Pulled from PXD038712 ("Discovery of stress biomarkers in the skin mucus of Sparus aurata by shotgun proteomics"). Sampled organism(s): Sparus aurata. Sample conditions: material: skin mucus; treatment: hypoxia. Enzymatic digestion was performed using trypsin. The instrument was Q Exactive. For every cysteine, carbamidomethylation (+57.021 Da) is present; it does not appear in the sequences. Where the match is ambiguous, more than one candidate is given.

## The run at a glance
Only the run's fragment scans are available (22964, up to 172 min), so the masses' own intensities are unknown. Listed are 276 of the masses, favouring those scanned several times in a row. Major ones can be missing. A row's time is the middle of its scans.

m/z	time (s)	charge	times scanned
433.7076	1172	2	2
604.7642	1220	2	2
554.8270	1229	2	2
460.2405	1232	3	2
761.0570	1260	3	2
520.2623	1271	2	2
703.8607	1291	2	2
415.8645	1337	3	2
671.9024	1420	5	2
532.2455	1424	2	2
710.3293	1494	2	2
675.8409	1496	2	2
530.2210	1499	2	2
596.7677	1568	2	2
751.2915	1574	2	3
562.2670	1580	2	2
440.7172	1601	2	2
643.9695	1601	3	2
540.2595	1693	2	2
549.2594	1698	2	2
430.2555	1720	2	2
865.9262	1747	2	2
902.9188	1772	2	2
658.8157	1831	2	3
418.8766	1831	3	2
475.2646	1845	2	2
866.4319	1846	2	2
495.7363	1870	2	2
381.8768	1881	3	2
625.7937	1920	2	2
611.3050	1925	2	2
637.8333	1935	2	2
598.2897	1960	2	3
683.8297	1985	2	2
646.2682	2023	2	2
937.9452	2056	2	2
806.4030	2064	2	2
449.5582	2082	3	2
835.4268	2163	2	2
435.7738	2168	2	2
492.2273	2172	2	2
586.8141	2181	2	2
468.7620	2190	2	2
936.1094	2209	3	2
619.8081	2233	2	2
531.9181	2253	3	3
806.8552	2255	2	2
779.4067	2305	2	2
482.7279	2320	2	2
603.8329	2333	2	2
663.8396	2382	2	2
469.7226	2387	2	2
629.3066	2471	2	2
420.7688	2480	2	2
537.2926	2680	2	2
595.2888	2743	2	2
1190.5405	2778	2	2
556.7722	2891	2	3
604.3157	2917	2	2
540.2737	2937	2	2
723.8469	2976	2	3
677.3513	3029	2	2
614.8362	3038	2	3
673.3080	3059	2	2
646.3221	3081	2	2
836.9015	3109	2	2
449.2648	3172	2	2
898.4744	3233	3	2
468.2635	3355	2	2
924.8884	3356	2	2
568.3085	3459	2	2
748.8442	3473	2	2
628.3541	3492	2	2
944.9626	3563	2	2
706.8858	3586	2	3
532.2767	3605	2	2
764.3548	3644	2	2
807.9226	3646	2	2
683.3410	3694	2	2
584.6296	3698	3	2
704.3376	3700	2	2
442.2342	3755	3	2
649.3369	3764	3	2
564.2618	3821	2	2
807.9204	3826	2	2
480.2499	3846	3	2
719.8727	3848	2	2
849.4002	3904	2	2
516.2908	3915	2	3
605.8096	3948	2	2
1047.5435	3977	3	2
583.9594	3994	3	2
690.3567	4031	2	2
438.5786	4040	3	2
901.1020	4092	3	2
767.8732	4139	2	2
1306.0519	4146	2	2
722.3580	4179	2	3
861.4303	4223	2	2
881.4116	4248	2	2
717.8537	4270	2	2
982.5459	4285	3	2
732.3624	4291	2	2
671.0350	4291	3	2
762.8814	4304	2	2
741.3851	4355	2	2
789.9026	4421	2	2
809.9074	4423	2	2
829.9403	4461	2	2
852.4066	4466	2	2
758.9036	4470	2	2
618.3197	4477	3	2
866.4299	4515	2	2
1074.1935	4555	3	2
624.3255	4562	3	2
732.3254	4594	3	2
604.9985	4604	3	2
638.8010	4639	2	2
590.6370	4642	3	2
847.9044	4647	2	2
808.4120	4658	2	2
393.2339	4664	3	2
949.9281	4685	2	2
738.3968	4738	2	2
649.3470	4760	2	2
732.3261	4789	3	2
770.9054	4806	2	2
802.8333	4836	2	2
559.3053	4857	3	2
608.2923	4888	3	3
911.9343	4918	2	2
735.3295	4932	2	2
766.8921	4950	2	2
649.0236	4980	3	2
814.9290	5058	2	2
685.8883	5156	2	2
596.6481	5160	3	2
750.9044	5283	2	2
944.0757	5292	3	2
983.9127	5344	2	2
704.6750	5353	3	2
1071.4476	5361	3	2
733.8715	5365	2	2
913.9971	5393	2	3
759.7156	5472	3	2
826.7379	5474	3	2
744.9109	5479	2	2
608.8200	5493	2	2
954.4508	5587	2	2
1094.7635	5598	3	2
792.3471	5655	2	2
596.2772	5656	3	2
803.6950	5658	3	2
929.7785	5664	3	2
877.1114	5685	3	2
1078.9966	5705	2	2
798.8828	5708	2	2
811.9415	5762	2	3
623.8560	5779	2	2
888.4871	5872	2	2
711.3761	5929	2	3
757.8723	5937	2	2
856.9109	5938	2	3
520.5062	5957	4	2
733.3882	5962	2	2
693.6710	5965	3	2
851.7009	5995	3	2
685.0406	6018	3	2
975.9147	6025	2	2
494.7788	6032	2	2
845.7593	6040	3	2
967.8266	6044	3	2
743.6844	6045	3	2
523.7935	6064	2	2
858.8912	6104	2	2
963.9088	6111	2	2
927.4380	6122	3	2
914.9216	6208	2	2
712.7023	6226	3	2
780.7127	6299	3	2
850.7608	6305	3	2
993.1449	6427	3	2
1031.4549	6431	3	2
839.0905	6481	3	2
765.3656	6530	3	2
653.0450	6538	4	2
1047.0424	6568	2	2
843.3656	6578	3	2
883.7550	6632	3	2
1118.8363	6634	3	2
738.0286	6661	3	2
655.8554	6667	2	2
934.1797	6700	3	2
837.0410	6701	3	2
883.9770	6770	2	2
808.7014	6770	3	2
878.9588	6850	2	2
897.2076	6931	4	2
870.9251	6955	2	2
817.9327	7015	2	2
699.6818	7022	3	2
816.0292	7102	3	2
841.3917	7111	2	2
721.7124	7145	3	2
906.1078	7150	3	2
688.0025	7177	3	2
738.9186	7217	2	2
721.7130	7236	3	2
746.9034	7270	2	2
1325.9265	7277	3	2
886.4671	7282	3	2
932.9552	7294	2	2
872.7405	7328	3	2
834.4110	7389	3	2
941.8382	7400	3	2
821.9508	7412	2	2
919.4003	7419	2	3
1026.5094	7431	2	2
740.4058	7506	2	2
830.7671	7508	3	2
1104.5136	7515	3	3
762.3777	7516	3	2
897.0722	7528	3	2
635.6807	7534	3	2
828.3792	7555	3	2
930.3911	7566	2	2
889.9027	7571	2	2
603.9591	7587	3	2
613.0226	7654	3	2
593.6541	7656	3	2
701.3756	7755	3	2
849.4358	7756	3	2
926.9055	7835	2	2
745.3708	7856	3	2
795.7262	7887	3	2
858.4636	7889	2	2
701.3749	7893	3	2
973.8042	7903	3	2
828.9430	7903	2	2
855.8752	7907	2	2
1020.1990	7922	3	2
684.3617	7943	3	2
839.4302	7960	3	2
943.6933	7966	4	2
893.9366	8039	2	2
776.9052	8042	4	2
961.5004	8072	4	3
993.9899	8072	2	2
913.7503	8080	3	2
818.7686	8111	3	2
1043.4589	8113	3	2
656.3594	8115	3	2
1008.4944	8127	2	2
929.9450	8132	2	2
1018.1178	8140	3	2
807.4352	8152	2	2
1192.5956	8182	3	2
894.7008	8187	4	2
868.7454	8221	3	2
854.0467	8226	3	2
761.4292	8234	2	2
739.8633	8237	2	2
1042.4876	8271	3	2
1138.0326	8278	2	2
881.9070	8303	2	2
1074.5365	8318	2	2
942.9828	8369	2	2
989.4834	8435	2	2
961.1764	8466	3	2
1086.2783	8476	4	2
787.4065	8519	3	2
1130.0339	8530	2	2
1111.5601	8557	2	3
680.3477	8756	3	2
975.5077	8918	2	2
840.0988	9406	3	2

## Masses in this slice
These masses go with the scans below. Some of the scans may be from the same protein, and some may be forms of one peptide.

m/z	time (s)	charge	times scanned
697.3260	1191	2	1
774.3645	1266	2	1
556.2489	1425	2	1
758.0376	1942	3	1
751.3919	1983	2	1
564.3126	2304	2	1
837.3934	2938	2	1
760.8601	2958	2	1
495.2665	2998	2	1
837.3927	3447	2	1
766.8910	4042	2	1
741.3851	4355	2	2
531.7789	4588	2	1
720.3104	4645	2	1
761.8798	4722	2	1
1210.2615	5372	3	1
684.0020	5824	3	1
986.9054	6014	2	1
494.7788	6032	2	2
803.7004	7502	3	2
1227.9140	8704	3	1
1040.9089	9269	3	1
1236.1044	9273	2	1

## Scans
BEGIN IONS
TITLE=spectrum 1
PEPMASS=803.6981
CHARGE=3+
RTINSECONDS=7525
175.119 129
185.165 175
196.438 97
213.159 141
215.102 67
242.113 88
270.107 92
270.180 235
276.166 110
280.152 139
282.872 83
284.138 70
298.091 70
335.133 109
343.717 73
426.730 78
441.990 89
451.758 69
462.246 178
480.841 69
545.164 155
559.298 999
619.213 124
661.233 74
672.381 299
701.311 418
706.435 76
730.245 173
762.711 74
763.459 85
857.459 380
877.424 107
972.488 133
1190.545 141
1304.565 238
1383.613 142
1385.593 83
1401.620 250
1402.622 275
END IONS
Top candidate: IVGIGYNCMPN[Deamidated]GCDGQLPWTR (tentative)
From: Deoxycytidylate deaminase (LOC115581070, A0A671W2G8), if the peptide is right
Assignments:
y4: 559.298
y12(2+): 701.311
y7: 857.459
y5: 672.381
y12 M+1: 1402.622
y12: 1401.620
y11: 1304.565
b3: 270.180
y3: 462.246
a2: 185.165
PN[Deamidated]GCD internal: 545.164
y12-18: 1383.613
b2: 213.159
y4(2+): 280.152
y8: 972.488
y1: 175.119
y2: 276.166
GYN internal: 335.133
b8: 877.424
PN[Deamidated]G internal: 270.107
PW internal: 284.138

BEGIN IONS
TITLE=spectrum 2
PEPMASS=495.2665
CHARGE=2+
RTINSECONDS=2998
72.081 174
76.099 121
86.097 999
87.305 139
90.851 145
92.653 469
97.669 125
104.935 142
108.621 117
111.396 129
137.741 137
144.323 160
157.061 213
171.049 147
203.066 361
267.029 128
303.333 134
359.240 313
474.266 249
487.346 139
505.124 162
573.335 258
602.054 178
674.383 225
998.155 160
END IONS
Top candidate: SDLTVDAIR (firm)
From: Glucose-6-phosphate 1-dehydrogenase (G6PD, A0A671W2T6)
Assignments:
imm L/I: 86.097
b2: 203.066
y3: 359.240
y5: 573.335
y4: 474.266
y6: 674.383
imm V: 72.081

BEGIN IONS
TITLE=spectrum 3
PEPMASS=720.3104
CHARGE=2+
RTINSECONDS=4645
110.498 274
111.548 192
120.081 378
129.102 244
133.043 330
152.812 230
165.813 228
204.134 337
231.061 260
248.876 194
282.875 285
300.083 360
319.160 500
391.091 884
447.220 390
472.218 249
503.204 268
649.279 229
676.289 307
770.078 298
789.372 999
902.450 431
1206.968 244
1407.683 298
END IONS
Top candidate: DDCFILDNGAN[Deamidated]GK (good)
From: Macrophage-capping protein (CAPG, A0A671VU84)
Assignments:
y8: 789.372
b3: 391.091
y3: 319.160
y9: 902.450
y5: 447.220
imm F: 120.081
y2: 204.134
imm C(cam): 133.043
y7: 676.289
b2: 231.061
y1-18: 129.102

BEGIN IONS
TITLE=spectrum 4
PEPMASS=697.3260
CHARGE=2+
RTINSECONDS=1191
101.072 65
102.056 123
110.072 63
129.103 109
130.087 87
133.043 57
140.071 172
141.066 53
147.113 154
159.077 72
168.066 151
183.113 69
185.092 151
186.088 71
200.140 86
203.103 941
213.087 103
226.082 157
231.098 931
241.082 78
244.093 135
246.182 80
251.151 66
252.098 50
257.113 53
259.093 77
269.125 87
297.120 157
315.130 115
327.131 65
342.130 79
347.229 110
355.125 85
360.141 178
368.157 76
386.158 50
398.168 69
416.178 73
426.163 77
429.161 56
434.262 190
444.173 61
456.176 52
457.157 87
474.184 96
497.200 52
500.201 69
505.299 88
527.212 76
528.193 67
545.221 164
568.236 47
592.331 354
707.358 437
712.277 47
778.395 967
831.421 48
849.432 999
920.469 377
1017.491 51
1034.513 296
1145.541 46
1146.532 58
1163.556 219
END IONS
Top candidate: TEENAAADSASTVK (firm)
From: Scaffold attachment factor B (safb, A0A671VNI5)
Assignments:
y9: 849.432
y8: 778.395
a2: 203.103
b2: 231.098
y7: 707.358
y10: 920.469
y6: 592.331
y11: 1034.513
y12: 1163.556
y4: 434.262
b3: 360.141
b5: 545.221
ENA-18 internal: 297.120
EN-18 internal: 226.082
y1: 147.113
EN internal: 244.093
imm E: 102.056
ENA internal: 315.130
y3: 347.229
y1-18: 129.103
b2-18: 213.087
b4: 474.184
y5: 505.299
y1-17: 130.087
b4-17: 457.157
y2: 246.182
b3-18: 342.130
EE-18 internal: 241.082
EE internal: 259.093
b5-18: 527.212
SA internal: 159.077
NA internal: 186.088
b5-17: 528.193
EENA internal: 444.173
y12-17: 1146.532
SA-18 internal: 141.066
b4-18: 456.176
y11-17: 1017.491
y9-18: 831.421
y12-18: 1145.541

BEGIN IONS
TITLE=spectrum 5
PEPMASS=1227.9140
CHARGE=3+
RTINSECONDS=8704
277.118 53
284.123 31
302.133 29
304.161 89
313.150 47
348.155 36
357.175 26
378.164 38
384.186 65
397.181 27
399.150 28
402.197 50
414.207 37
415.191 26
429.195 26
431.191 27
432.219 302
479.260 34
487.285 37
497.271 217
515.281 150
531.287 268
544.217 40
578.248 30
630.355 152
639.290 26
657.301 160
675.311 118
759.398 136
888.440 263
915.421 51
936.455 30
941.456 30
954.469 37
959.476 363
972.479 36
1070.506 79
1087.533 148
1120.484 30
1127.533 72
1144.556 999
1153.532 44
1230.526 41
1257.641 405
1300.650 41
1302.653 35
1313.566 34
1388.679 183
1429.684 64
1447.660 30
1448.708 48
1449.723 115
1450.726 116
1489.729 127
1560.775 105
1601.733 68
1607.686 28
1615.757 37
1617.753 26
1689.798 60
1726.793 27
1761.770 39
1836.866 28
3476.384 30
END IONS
Top candidate: ATGATICPSLTNLEGEETFEATMLGQAEEVVQER (firm)
From: T-complex protein 1 subunit alpha (TCP1, A0A671UZ95)
Assignments:
y10: 1144.556
y11: 1257.641
y8: 959.476
y3: 432.219
y4: 531.287
y7: 888.440
b6-18: 497.271
y12: 1388.679
b7-18: 657.301
y5: 630.355
b6: 515.281
y9: 1087.533
y6: 759.398
y13: 1489.729
b7: 675.311
y14: 1560.775
y2: 304.161
y9-17: 1070.506
y10-17: 1127.533
b5-18: 384.186
b14: 1429.684
y15: 1689.798
FE internal: 277.118
b5: 402.197
b13: 1300.650
ETF internal: 378.164
b10-18: 954.469
b16: 1615.757
a6: 487.285
y3-18: 414.207
FEA internal: 348.155
b10: 972.479
EAT-18 internal: 284.123
EAT internal: 302.133
y16: 1836.866
y31(2+): 1726.793
y3-17: 415.191
NLE internal: 357.175
LEGE internal: 429.195

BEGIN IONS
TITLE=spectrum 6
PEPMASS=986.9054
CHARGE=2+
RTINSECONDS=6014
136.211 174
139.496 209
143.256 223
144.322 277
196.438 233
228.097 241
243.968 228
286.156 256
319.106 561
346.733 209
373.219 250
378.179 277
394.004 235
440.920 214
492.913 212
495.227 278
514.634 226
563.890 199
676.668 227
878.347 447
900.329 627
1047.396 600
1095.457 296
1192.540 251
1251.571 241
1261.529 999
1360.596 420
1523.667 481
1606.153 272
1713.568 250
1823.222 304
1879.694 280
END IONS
Top candidate: GCTMYVTLFPCNECAK with a sodium ion in place of a proton (+21.982 Da) (unlocalised) (tentative)
From: Deoxycytidylate deaminase (LOC115581070, A0A671W2G8), if the peptide is right
Assignments:
y10: 1261.529
y7: 900.329
y8: 1047.396
b3: 319.106
y12: 1523.667
y11: 1360.596
TMYV internal: 495.227
y3: 378.179

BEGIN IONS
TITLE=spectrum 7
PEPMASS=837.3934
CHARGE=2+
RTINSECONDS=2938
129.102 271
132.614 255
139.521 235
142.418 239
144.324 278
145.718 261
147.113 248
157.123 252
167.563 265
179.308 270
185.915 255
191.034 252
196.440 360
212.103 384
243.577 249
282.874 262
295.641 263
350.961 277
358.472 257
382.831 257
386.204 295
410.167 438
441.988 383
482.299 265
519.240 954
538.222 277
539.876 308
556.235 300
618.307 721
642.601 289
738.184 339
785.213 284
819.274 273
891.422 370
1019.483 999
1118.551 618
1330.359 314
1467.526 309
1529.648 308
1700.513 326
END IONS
Top candidate: DPNTQVGACIVN[Deamidated]QEK (good)
From: Deoxycytidylate deaminase (LOC115581070, A0A671W2G8)
Assignments:
y9: 1019.483
y4: 519.240
y5: 618.307
y10: 1118.551
b4-18: 410.167
y7: 891.422
b5: 556.235
y3-18: 386.204
b5-18: 538.222
y1-18: 129.102
y1: 147.113

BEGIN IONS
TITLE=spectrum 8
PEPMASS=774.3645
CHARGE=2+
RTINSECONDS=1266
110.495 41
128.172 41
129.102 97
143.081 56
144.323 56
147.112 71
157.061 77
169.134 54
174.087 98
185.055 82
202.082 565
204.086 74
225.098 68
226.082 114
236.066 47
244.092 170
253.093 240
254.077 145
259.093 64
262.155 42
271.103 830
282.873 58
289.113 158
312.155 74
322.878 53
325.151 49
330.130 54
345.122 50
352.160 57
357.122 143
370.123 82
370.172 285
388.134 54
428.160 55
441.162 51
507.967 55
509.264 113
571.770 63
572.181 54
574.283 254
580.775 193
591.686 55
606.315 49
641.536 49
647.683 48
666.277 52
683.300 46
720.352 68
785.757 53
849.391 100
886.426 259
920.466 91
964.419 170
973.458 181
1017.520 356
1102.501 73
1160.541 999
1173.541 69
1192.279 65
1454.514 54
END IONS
Top candidate: NSSVPVDENQTTEK (firm)
From: Solute carrier family 4 member 1 adaptor protein (slc4a1ap, A0A671XXQ1)
Assignments:
y10: 1160.541
b3-18: 271.103
b2: 202.082
b4-18: 370.172
y10(2+): 580.775
EN internal: 244.092
y8: 964.419
b3: 289.113
EN-18 internal: 226.082
y7: 849.391
a2: 174.087
y1-18: 129.102
b2-17: 185.055
PVD internal: 312.155
y1: 147.112
y6: 720.352
y10-18(2+): 571.770
y5: 606.315
PVDENQ internal: 683.300

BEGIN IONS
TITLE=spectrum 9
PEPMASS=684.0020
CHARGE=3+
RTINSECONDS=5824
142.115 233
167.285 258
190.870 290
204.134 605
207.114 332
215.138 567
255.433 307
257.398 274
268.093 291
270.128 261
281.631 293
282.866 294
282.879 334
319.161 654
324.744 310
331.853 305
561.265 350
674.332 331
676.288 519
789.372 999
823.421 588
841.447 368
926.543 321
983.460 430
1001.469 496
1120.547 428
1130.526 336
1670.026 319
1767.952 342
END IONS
Compared with scan 3, this peptide measures about 610.38 Da heavier. Recurring here: scan 3's y2, y3, y7 and y8. Moved by the same mass: scan 3's b2 to 841.447 (b7 here), b3 to 1001.469 (b8 here).
Top candidate: ELLVRDDCFILDNGAN[Deamidated]GK (good)
From: Macrophage-capping protein (CAPG, A0A671VU84)
Assignments:
y8: 789.372
y3: 319.161
y2: 204.134
b7-18: 823.421
a2: 215.138
y7: 676.288
b8: 1001.469
b8-18: 983.460
b7: 841.447
y6: 561.265
b9-18: 1130.526

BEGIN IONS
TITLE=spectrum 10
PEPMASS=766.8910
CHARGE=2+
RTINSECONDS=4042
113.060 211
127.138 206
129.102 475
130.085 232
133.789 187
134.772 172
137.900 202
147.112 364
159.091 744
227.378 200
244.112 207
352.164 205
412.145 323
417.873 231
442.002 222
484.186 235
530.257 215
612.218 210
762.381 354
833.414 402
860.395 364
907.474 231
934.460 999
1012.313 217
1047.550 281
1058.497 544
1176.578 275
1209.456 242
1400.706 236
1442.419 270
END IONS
Top candidate: VGQNSLTACGGDLLK (good)
From: Poly [ADP-ribose] polymerase (PARP2, A0A671WGA3)
Assignments:
y9: 934.460
a2: 129.102
y8: 833.414
y1: 147.112
y7: 762.381
y10: 1047.550
y1-17: 130.085

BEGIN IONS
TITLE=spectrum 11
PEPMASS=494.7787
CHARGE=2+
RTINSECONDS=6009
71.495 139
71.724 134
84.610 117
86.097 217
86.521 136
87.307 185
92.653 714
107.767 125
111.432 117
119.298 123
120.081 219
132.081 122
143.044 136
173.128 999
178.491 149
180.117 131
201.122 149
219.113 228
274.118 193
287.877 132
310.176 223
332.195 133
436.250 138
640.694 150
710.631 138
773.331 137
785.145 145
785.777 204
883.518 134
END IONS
Top candidate: AFYLALYK (good)
From: Transcription factor 25 (basic helix-loop-helix) (TCF25, A0A671UXK5)
Assignments:
b2: 219.113
y2: 310.176
imm F: 120.081
imm L/I: 86.097

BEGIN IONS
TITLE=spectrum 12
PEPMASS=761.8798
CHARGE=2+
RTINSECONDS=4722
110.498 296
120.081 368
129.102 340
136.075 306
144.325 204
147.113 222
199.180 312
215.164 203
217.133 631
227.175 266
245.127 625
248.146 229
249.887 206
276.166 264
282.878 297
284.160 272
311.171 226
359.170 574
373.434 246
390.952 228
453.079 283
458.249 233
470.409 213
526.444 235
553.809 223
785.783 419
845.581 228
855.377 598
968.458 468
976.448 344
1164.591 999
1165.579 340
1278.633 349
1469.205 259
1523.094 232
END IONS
Top candidate: PFNPVLGETYETR (good)
From: Oxysterol-binding protein (LOC115575913, A0A671TYZ2)
Assignments:
y10: 1164.591
a2: 217.133
b2: 245.127
y7: 855.377
b3: 359.170
y8: 968.458
imm F: 120.081
y11: 1278.633
imm Y: 136.075
y2: 276.166
NPV internal: 311.171

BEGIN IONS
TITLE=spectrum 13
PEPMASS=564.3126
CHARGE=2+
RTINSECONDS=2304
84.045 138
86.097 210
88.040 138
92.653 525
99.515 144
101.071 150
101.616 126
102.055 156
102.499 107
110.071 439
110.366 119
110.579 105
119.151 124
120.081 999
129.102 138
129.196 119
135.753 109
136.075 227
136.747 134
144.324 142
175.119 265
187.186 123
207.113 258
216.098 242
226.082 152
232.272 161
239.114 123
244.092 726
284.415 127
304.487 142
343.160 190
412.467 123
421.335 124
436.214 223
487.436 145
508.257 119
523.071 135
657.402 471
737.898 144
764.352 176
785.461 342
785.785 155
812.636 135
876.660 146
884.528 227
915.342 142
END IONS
Top candidate: NEVQGVVLNR (good)
From: Oxysterol-binding protein (LOC115575913, A0A671TYZ2)
Assignments:
b2: 244.092
y6: 657.402
y7: 785.461
y1: 175.119
a2: 216.098
y8: 884.528
imm L/I: 86.097
b3: 343.160
imm E: 102.055
b2-18: 226.082
imm Q: 101.071
imm E-18: 84.045

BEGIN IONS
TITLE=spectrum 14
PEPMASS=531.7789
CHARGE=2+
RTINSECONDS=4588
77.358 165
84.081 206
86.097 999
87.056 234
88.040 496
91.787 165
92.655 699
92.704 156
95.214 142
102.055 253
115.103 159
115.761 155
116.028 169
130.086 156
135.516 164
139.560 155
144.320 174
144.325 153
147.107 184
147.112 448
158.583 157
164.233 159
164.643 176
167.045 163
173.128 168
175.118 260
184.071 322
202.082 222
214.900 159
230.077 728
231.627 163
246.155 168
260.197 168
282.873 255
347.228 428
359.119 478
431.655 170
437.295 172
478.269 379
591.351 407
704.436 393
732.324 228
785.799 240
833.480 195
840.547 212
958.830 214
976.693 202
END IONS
Top candidate: NDEILMSLK (firm)
From: Glutathione peroxidase 1-like (GPX1, A0ACD6B6X8)
Assignments:
imm L/I: 86.097
b2: 230.077
imm D: 88.040
b3: 359.119
y1: 147.112
y3: 347.228
y5: 591.351
y6: 704.436
y4: 478.269
imm E: 102.055
a1: 87.056
a2: 202.082
imm K-17: 84.081
y7: 833.480
y2: 260.197
y1-17: 130.086

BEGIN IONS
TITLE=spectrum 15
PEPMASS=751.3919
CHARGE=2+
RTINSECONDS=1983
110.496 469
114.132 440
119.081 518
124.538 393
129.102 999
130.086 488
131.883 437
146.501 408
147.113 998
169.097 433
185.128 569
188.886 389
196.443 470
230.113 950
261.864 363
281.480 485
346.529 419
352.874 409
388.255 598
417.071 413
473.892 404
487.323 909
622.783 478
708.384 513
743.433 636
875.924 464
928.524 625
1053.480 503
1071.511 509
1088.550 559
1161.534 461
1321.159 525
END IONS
Top candidate: LAQTCNAQQVLQK (firm)
From: Eukaryotic translation initiation factor 2-alpha kinase 2 (A0A671VI25)
Assignments:
y1-18: 129.102
y1: 147.113
y4: 487.323
y6: 743.433
y8: 928.524
y3: 388.255
b2: 185.128
y9: 1088.550
y1-17: 130.086

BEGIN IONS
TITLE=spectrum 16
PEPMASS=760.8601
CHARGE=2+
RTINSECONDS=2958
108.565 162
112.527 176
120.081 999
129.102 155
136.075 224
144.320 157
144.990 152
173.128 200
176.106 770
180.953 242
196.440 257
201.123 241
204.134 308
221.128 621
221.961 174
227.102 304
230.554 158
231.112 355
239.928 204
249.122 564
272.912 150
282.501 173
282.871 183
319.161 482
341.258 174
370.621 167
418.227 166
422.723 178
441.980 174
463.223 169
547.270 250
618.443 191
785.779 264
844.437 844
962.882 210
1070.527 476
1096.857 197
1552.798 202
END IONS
Top candidate: FTSDPEPTVEVN[Deamidated]GK (firm)
From: Glutathione reductase (GSR, A0A671XW88)
Assignments:
imm F: 120.081
y8: 844.437
a2: 221.128
b2: 249.122
y3: 319.161
y10: 1070.527
b2-18: 231.112
y2: 204.134
PE internal: 227.102
y5: 547.270
TV internal: 201.123
TV-28 internal: 173.128
y8(2+): 422.723
y4: 418.227
y1-18: 129.102

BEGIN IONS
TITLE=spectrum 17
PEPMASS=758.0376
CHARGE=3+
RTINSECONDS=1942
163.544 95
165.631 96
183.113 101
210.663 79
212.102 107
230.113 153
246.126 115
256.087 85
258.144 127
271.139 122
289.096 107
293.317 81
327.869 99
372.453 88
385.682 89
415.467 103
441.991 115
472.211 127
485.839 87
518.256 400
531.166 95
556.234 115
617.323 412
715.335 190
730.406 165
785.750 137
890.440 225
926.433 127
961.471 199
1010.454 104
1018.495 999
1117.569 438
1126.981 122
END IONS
Top candidate: AAQNSKDPNTQVGACIVNQEK (firm)
From: Deoxycytidylate deaminase (LOC115581070, A0A671W2G8)
Assignments:
y9: 1018.495
y10: 1117.569
y5: 617.323
y4: 518.256
y7: 890.440
y8: 961.471
b7: 715.335
y6: 730.406
TQ internal: 230.113
b9: 926.433
y2-18: 258.144
b5: 472.211
b3: 271.139
PN internal: 212.102
GAC internal: 289.096
b10-17: 1010.454

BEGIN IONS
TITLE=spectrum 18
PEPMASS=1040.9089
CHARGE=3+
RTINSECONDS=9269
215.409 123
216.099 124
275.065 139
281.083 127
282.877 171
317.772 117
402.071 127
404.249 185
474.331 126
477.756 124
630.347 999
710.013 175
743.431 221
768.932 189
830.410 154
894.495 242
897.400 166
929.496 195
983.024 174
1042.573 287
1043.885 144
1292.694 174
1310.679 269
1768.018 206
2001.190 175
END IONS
Top candidate: LPDELGGLVSLTDLLVSQNLIDALPESIGK with an M+1 precursor (tentative)
From: Leucine rich repeat containing 1 (LRRC1, A0A671YUR9), if the peptide is right
Assignments:
y6: 630.347
y10: 1042.573
b13: 1310.679
b9: 894.495
y7: 743.431
y9: 929.496
y4: 404.249
SQ internal: 216.099

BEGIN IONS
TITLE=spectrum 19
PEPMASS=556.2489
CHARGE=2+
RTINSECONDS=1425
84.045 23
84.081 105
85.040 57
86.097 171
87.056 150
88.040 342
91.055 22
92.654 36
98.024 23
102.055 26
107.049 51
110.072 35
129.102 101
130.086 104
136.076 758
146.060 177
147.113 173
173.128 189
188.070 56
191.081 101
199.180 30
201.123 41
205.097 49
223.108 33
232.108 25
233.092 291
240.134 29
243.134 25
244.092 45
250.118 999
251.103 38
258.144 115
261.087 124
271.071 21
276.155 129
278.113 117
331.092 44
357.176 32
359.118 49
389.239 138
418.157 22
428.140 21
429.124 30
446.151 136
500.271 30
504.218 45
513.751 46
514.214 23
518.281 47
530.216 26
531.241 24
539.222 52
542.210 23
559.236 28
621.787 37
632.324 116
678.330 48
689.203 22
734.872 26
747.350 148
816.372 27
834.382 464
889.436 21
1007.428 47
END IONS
Top candidate: NYSDNELEK (firm)
From: glutamate dehydrogenase [NAD(P)(+)] (GLUD2, A0A671YX47)
Assignments:
a2: 250.118
imm Y: 136.076
y7: 834.382
imm D: 88.040
YS-18 internal: 233.092
y1: 147.113
imm L/I: 86.097
a1: 87.056
y6: 747.350
y3: 389.239
SDNE internal: 446.151
y2: 276.155
b2-17: 261.087
b2: 278.113
y5: 632.324
y2-18: 258.144
imm K-17: 84.081
y1-17: 130.086
y1-18: 129.102
DNE internal: 359.118
y4: 518.281
NE internal: 244.092
YS internal: 251.103
YS-28 internal: 223.108
NEL internal: 357.176
y4-18: 500.271
y7-18: 816.372
imm E: 102.055
EL internal: 243.134
imm E-18: 84.045

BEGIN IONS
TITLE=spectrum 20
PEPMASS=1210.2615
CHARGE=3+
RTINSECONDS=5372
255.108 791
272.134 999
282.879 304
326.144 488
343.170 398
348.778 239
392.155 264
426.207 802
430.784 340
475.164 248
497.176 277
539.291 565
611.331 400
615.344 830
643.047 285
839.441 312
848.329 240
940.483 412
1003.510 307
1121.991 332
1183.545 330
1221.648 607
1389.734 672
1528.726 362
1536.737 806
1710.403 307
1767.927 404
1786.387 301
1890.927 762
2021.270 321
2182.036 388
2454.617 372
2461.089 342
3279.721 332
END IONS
Top candidate: N[Deamidated]RATLPQYASSASVYQPEMGSPAPAITSHPGVTNK (good)
From: Oxysterol-binding protein (LOC115575913, A0A671TYZ2)
Assignments:
b2: 272.134
y6: 615.344
y30(2+): 1536.737
b4-18: 426.207
b2-17: 255.108
y19: 1890.927
y14: 1389.734
y12: 1221.648
b5-18: 539.291
b3-17: 326.144
y9: 940.483
y12(2+): 611.331
b3: 343.170
y21: 2182.036
y8: 839.441

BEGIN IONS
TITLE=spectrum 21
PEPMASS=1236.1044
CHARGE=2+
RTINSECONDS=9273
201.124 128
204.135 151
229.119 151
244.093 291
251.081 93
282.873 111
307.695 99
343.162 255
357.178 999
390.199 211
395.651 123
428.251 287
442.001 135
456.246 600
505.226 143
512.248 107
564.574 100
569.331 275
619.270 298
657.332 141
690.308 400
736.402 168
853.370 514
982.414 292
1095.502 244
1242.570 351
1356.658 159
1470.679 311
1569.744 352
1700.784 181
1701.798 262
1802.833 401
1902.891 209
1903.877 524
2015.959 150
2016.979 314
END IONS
Top candidate: LDQVITTMVDIFLEYANDGEGK (firm)
From: Protein S100-A5-like (s100w, A0A671WB74)
Assignments:
b3: 357.178
b4: 456.246
y8: 853.370
y7: 690.308
y14: 1569.744
y11: 1242.570
y18 M+1: 2016.979
y13: 1470.679
y6: 619.270
y9: 982.414
DQ internal: 244.093
a4: 428.251
b5: 569.331
y15 M+1: 1701.798
DQV internal: 343.162
y10: 1095.502
y4: 390.199
y17: 1902.891
y15: 1700.784
y2: 204.135
b2: 229.119
y18: 2015.959
y5: 505.226
a2: 201.124

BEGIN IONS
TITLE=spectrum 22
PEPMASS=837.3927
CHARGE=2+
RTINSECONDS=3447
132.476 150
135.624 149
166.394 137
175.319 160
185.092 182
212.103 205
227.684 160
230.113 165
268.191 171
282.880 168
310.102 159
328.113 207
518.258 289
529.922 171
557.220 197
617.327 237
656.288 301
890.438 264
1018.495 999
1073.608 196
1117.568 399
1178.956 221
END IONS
Relative to scan 17, this peptide measures about 598.32 Da lighter. Shared peaks include scan 17's y4, y5, y7, y9 and y10. Moved by the same mass: scan 17's b9 to 328.113 (b3 here).
Top candidate: DPN[Deamidated]TQVGACIVNQEK (good)
From: Deoxycytidylate deaminase (LOC115581070, A0A671W2G8)
Assignments:
y9: 1018.495
y10: 1117.568
b6: 656.288
y4: 518.258
y7: 890.438
y5: 617.327
b3: 328.113
TQ-18 internal: 212.103
b5: 557.220
a2: 185.092
TQ internal: 230.113
b3-18: 310.102

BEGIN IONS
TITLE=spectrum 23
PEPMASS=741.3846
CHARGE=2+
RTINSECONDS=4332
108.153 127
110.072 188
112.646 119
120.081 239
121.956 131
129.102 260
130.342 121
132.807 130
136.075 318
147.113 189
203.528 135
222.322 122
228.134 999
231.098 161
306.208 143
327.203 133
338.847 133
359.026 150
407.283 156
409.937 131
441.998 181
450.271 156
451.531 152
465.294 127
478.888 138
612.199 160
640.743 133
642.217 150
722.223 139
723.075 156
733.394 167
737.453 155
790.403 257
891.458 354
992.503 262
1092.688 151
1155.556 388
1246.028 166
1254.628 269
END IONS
Top candidate: VQVYTTGPGEFGVK (firm)
From: Beta-2-microglobulin (LOC115595308, A0A671TNM3)
Assignments:
b2: 228.134
y11: 1155.556
y9: 891.458
imm Y: 136.075
y12: 1254.628
y10: 992.503
y1-18: 129.102
y8: 790.403
imm F: 120.081
y1: 147.113
y7: 733.394
y4: 450.271
b3: 327.203

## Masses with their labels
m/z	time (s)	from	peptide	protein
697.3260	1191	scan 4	TEENAAADSASTVK	safb
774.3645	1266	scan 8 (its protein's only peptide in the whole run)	NSSVPVDENQTTEK	slc4a1ap (rests on one peptide)
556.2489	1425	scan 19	NYSDNELEK	GLUD2
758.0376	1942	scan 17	AAQNSKDPNTQVGACIVNQEK	Deoxycytidylate deaminase (A0A671W2G8)
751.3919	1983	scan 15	LAQTCNAQQVLQK	Eukaryotic translation initiation factor 2-alpha kinase 2 (A0A671VI25)
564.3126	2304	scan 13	NEVQGVVLNR	Oxysterol-binding protein (A0A671TYZ2)
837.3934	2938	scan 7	DPNTQVGACIVN[Deamidated]QEK	Deoxycytidylate deaminase (A0A671W2G8)
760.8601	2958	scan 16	FTSDPEPTVEVN[Deamidated]GK	GSR
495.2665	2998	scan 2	SDLTVDAIR	G6PD
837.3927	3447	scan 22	DPN[Deamidated]TQVGACIVNQEK	Deoxycytidylate deaminase (A0A671W2G8)
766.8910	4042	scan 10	VGQNSLTACGGDLLK	PARP2
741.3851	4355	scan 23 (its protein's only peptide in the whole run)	VQVYTTGPGEFGVK	Beta-2-microglobulin (A0A671TNM3) (rests on one peptide)
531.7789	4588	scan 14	NDEILMSLK	GPX1
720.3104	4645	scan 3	DDCFILDNGAN[Deamidated]GK	CAPG
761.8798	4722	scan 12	PFNPVLGETYETR	Oxysterol-binding protein (A0A671TYZ2)
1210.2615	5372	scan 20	N[Deamidated]RATLPQYASSASVYQPEMGSPAPAITSHPGVTNK	Oxysterol-binding protein (A0A671TYZ2)
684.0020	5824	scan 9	ELLVRDDCFILDNGAN[Deamidated]GK	CAPG
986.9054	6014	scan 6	GCTMYVTLFPCNECAK with a sodium ion in place of a proton (+21.982 Da) (unlocalised) (only a guess)	Deoxycytidylate deaminase (A0A671W2G8), if the peptide is right
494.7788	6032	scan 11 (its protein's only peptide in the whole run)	AFYLALYK	TCF25 (rests on one peptide)
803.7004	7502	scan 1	IVGIGYNCMPN[Deamidated]GCDGQLPWTR (only a guess)	Deoxycytidylate deaminase (A0A671W2G8), if the peptide is right
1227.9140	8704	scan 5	ATGATICPSLTNLEGEETFEATMLGQAEEVVQER	TCP1
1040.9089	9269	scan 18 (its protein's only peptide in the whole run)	LPDELGGLVSLTDLLVSQNLIDALPESIGK with an M+1 precursor (uncertain)	LRRC1, if the peptide is right (rests on one peptide)
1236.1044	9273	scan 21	LDQVITTMVDIFLEYANDGEGK	s100w

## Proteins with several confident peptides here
- Scans 3 and 9: 2 peptides of Macrophage-capping protein (CAPG, A0A671VU84). These scans cover residues 287-304 of its 361 residues.
- Scans 7, 17 and 22: 2 peptides of Deoxycytidylate deaminase (LOC115581070, A0A671W2G8). These scans cover residues 11-31 of its 141 residues. Scans 1 and 6 may belong here too.
- Scans 12, 13 and 20: 3 peptides of Oxysterol-binding protein (LOC115575913, A0A671TYZ2). These scans cover residues 213-247, 607-619 and 738-747 of its 896 residues.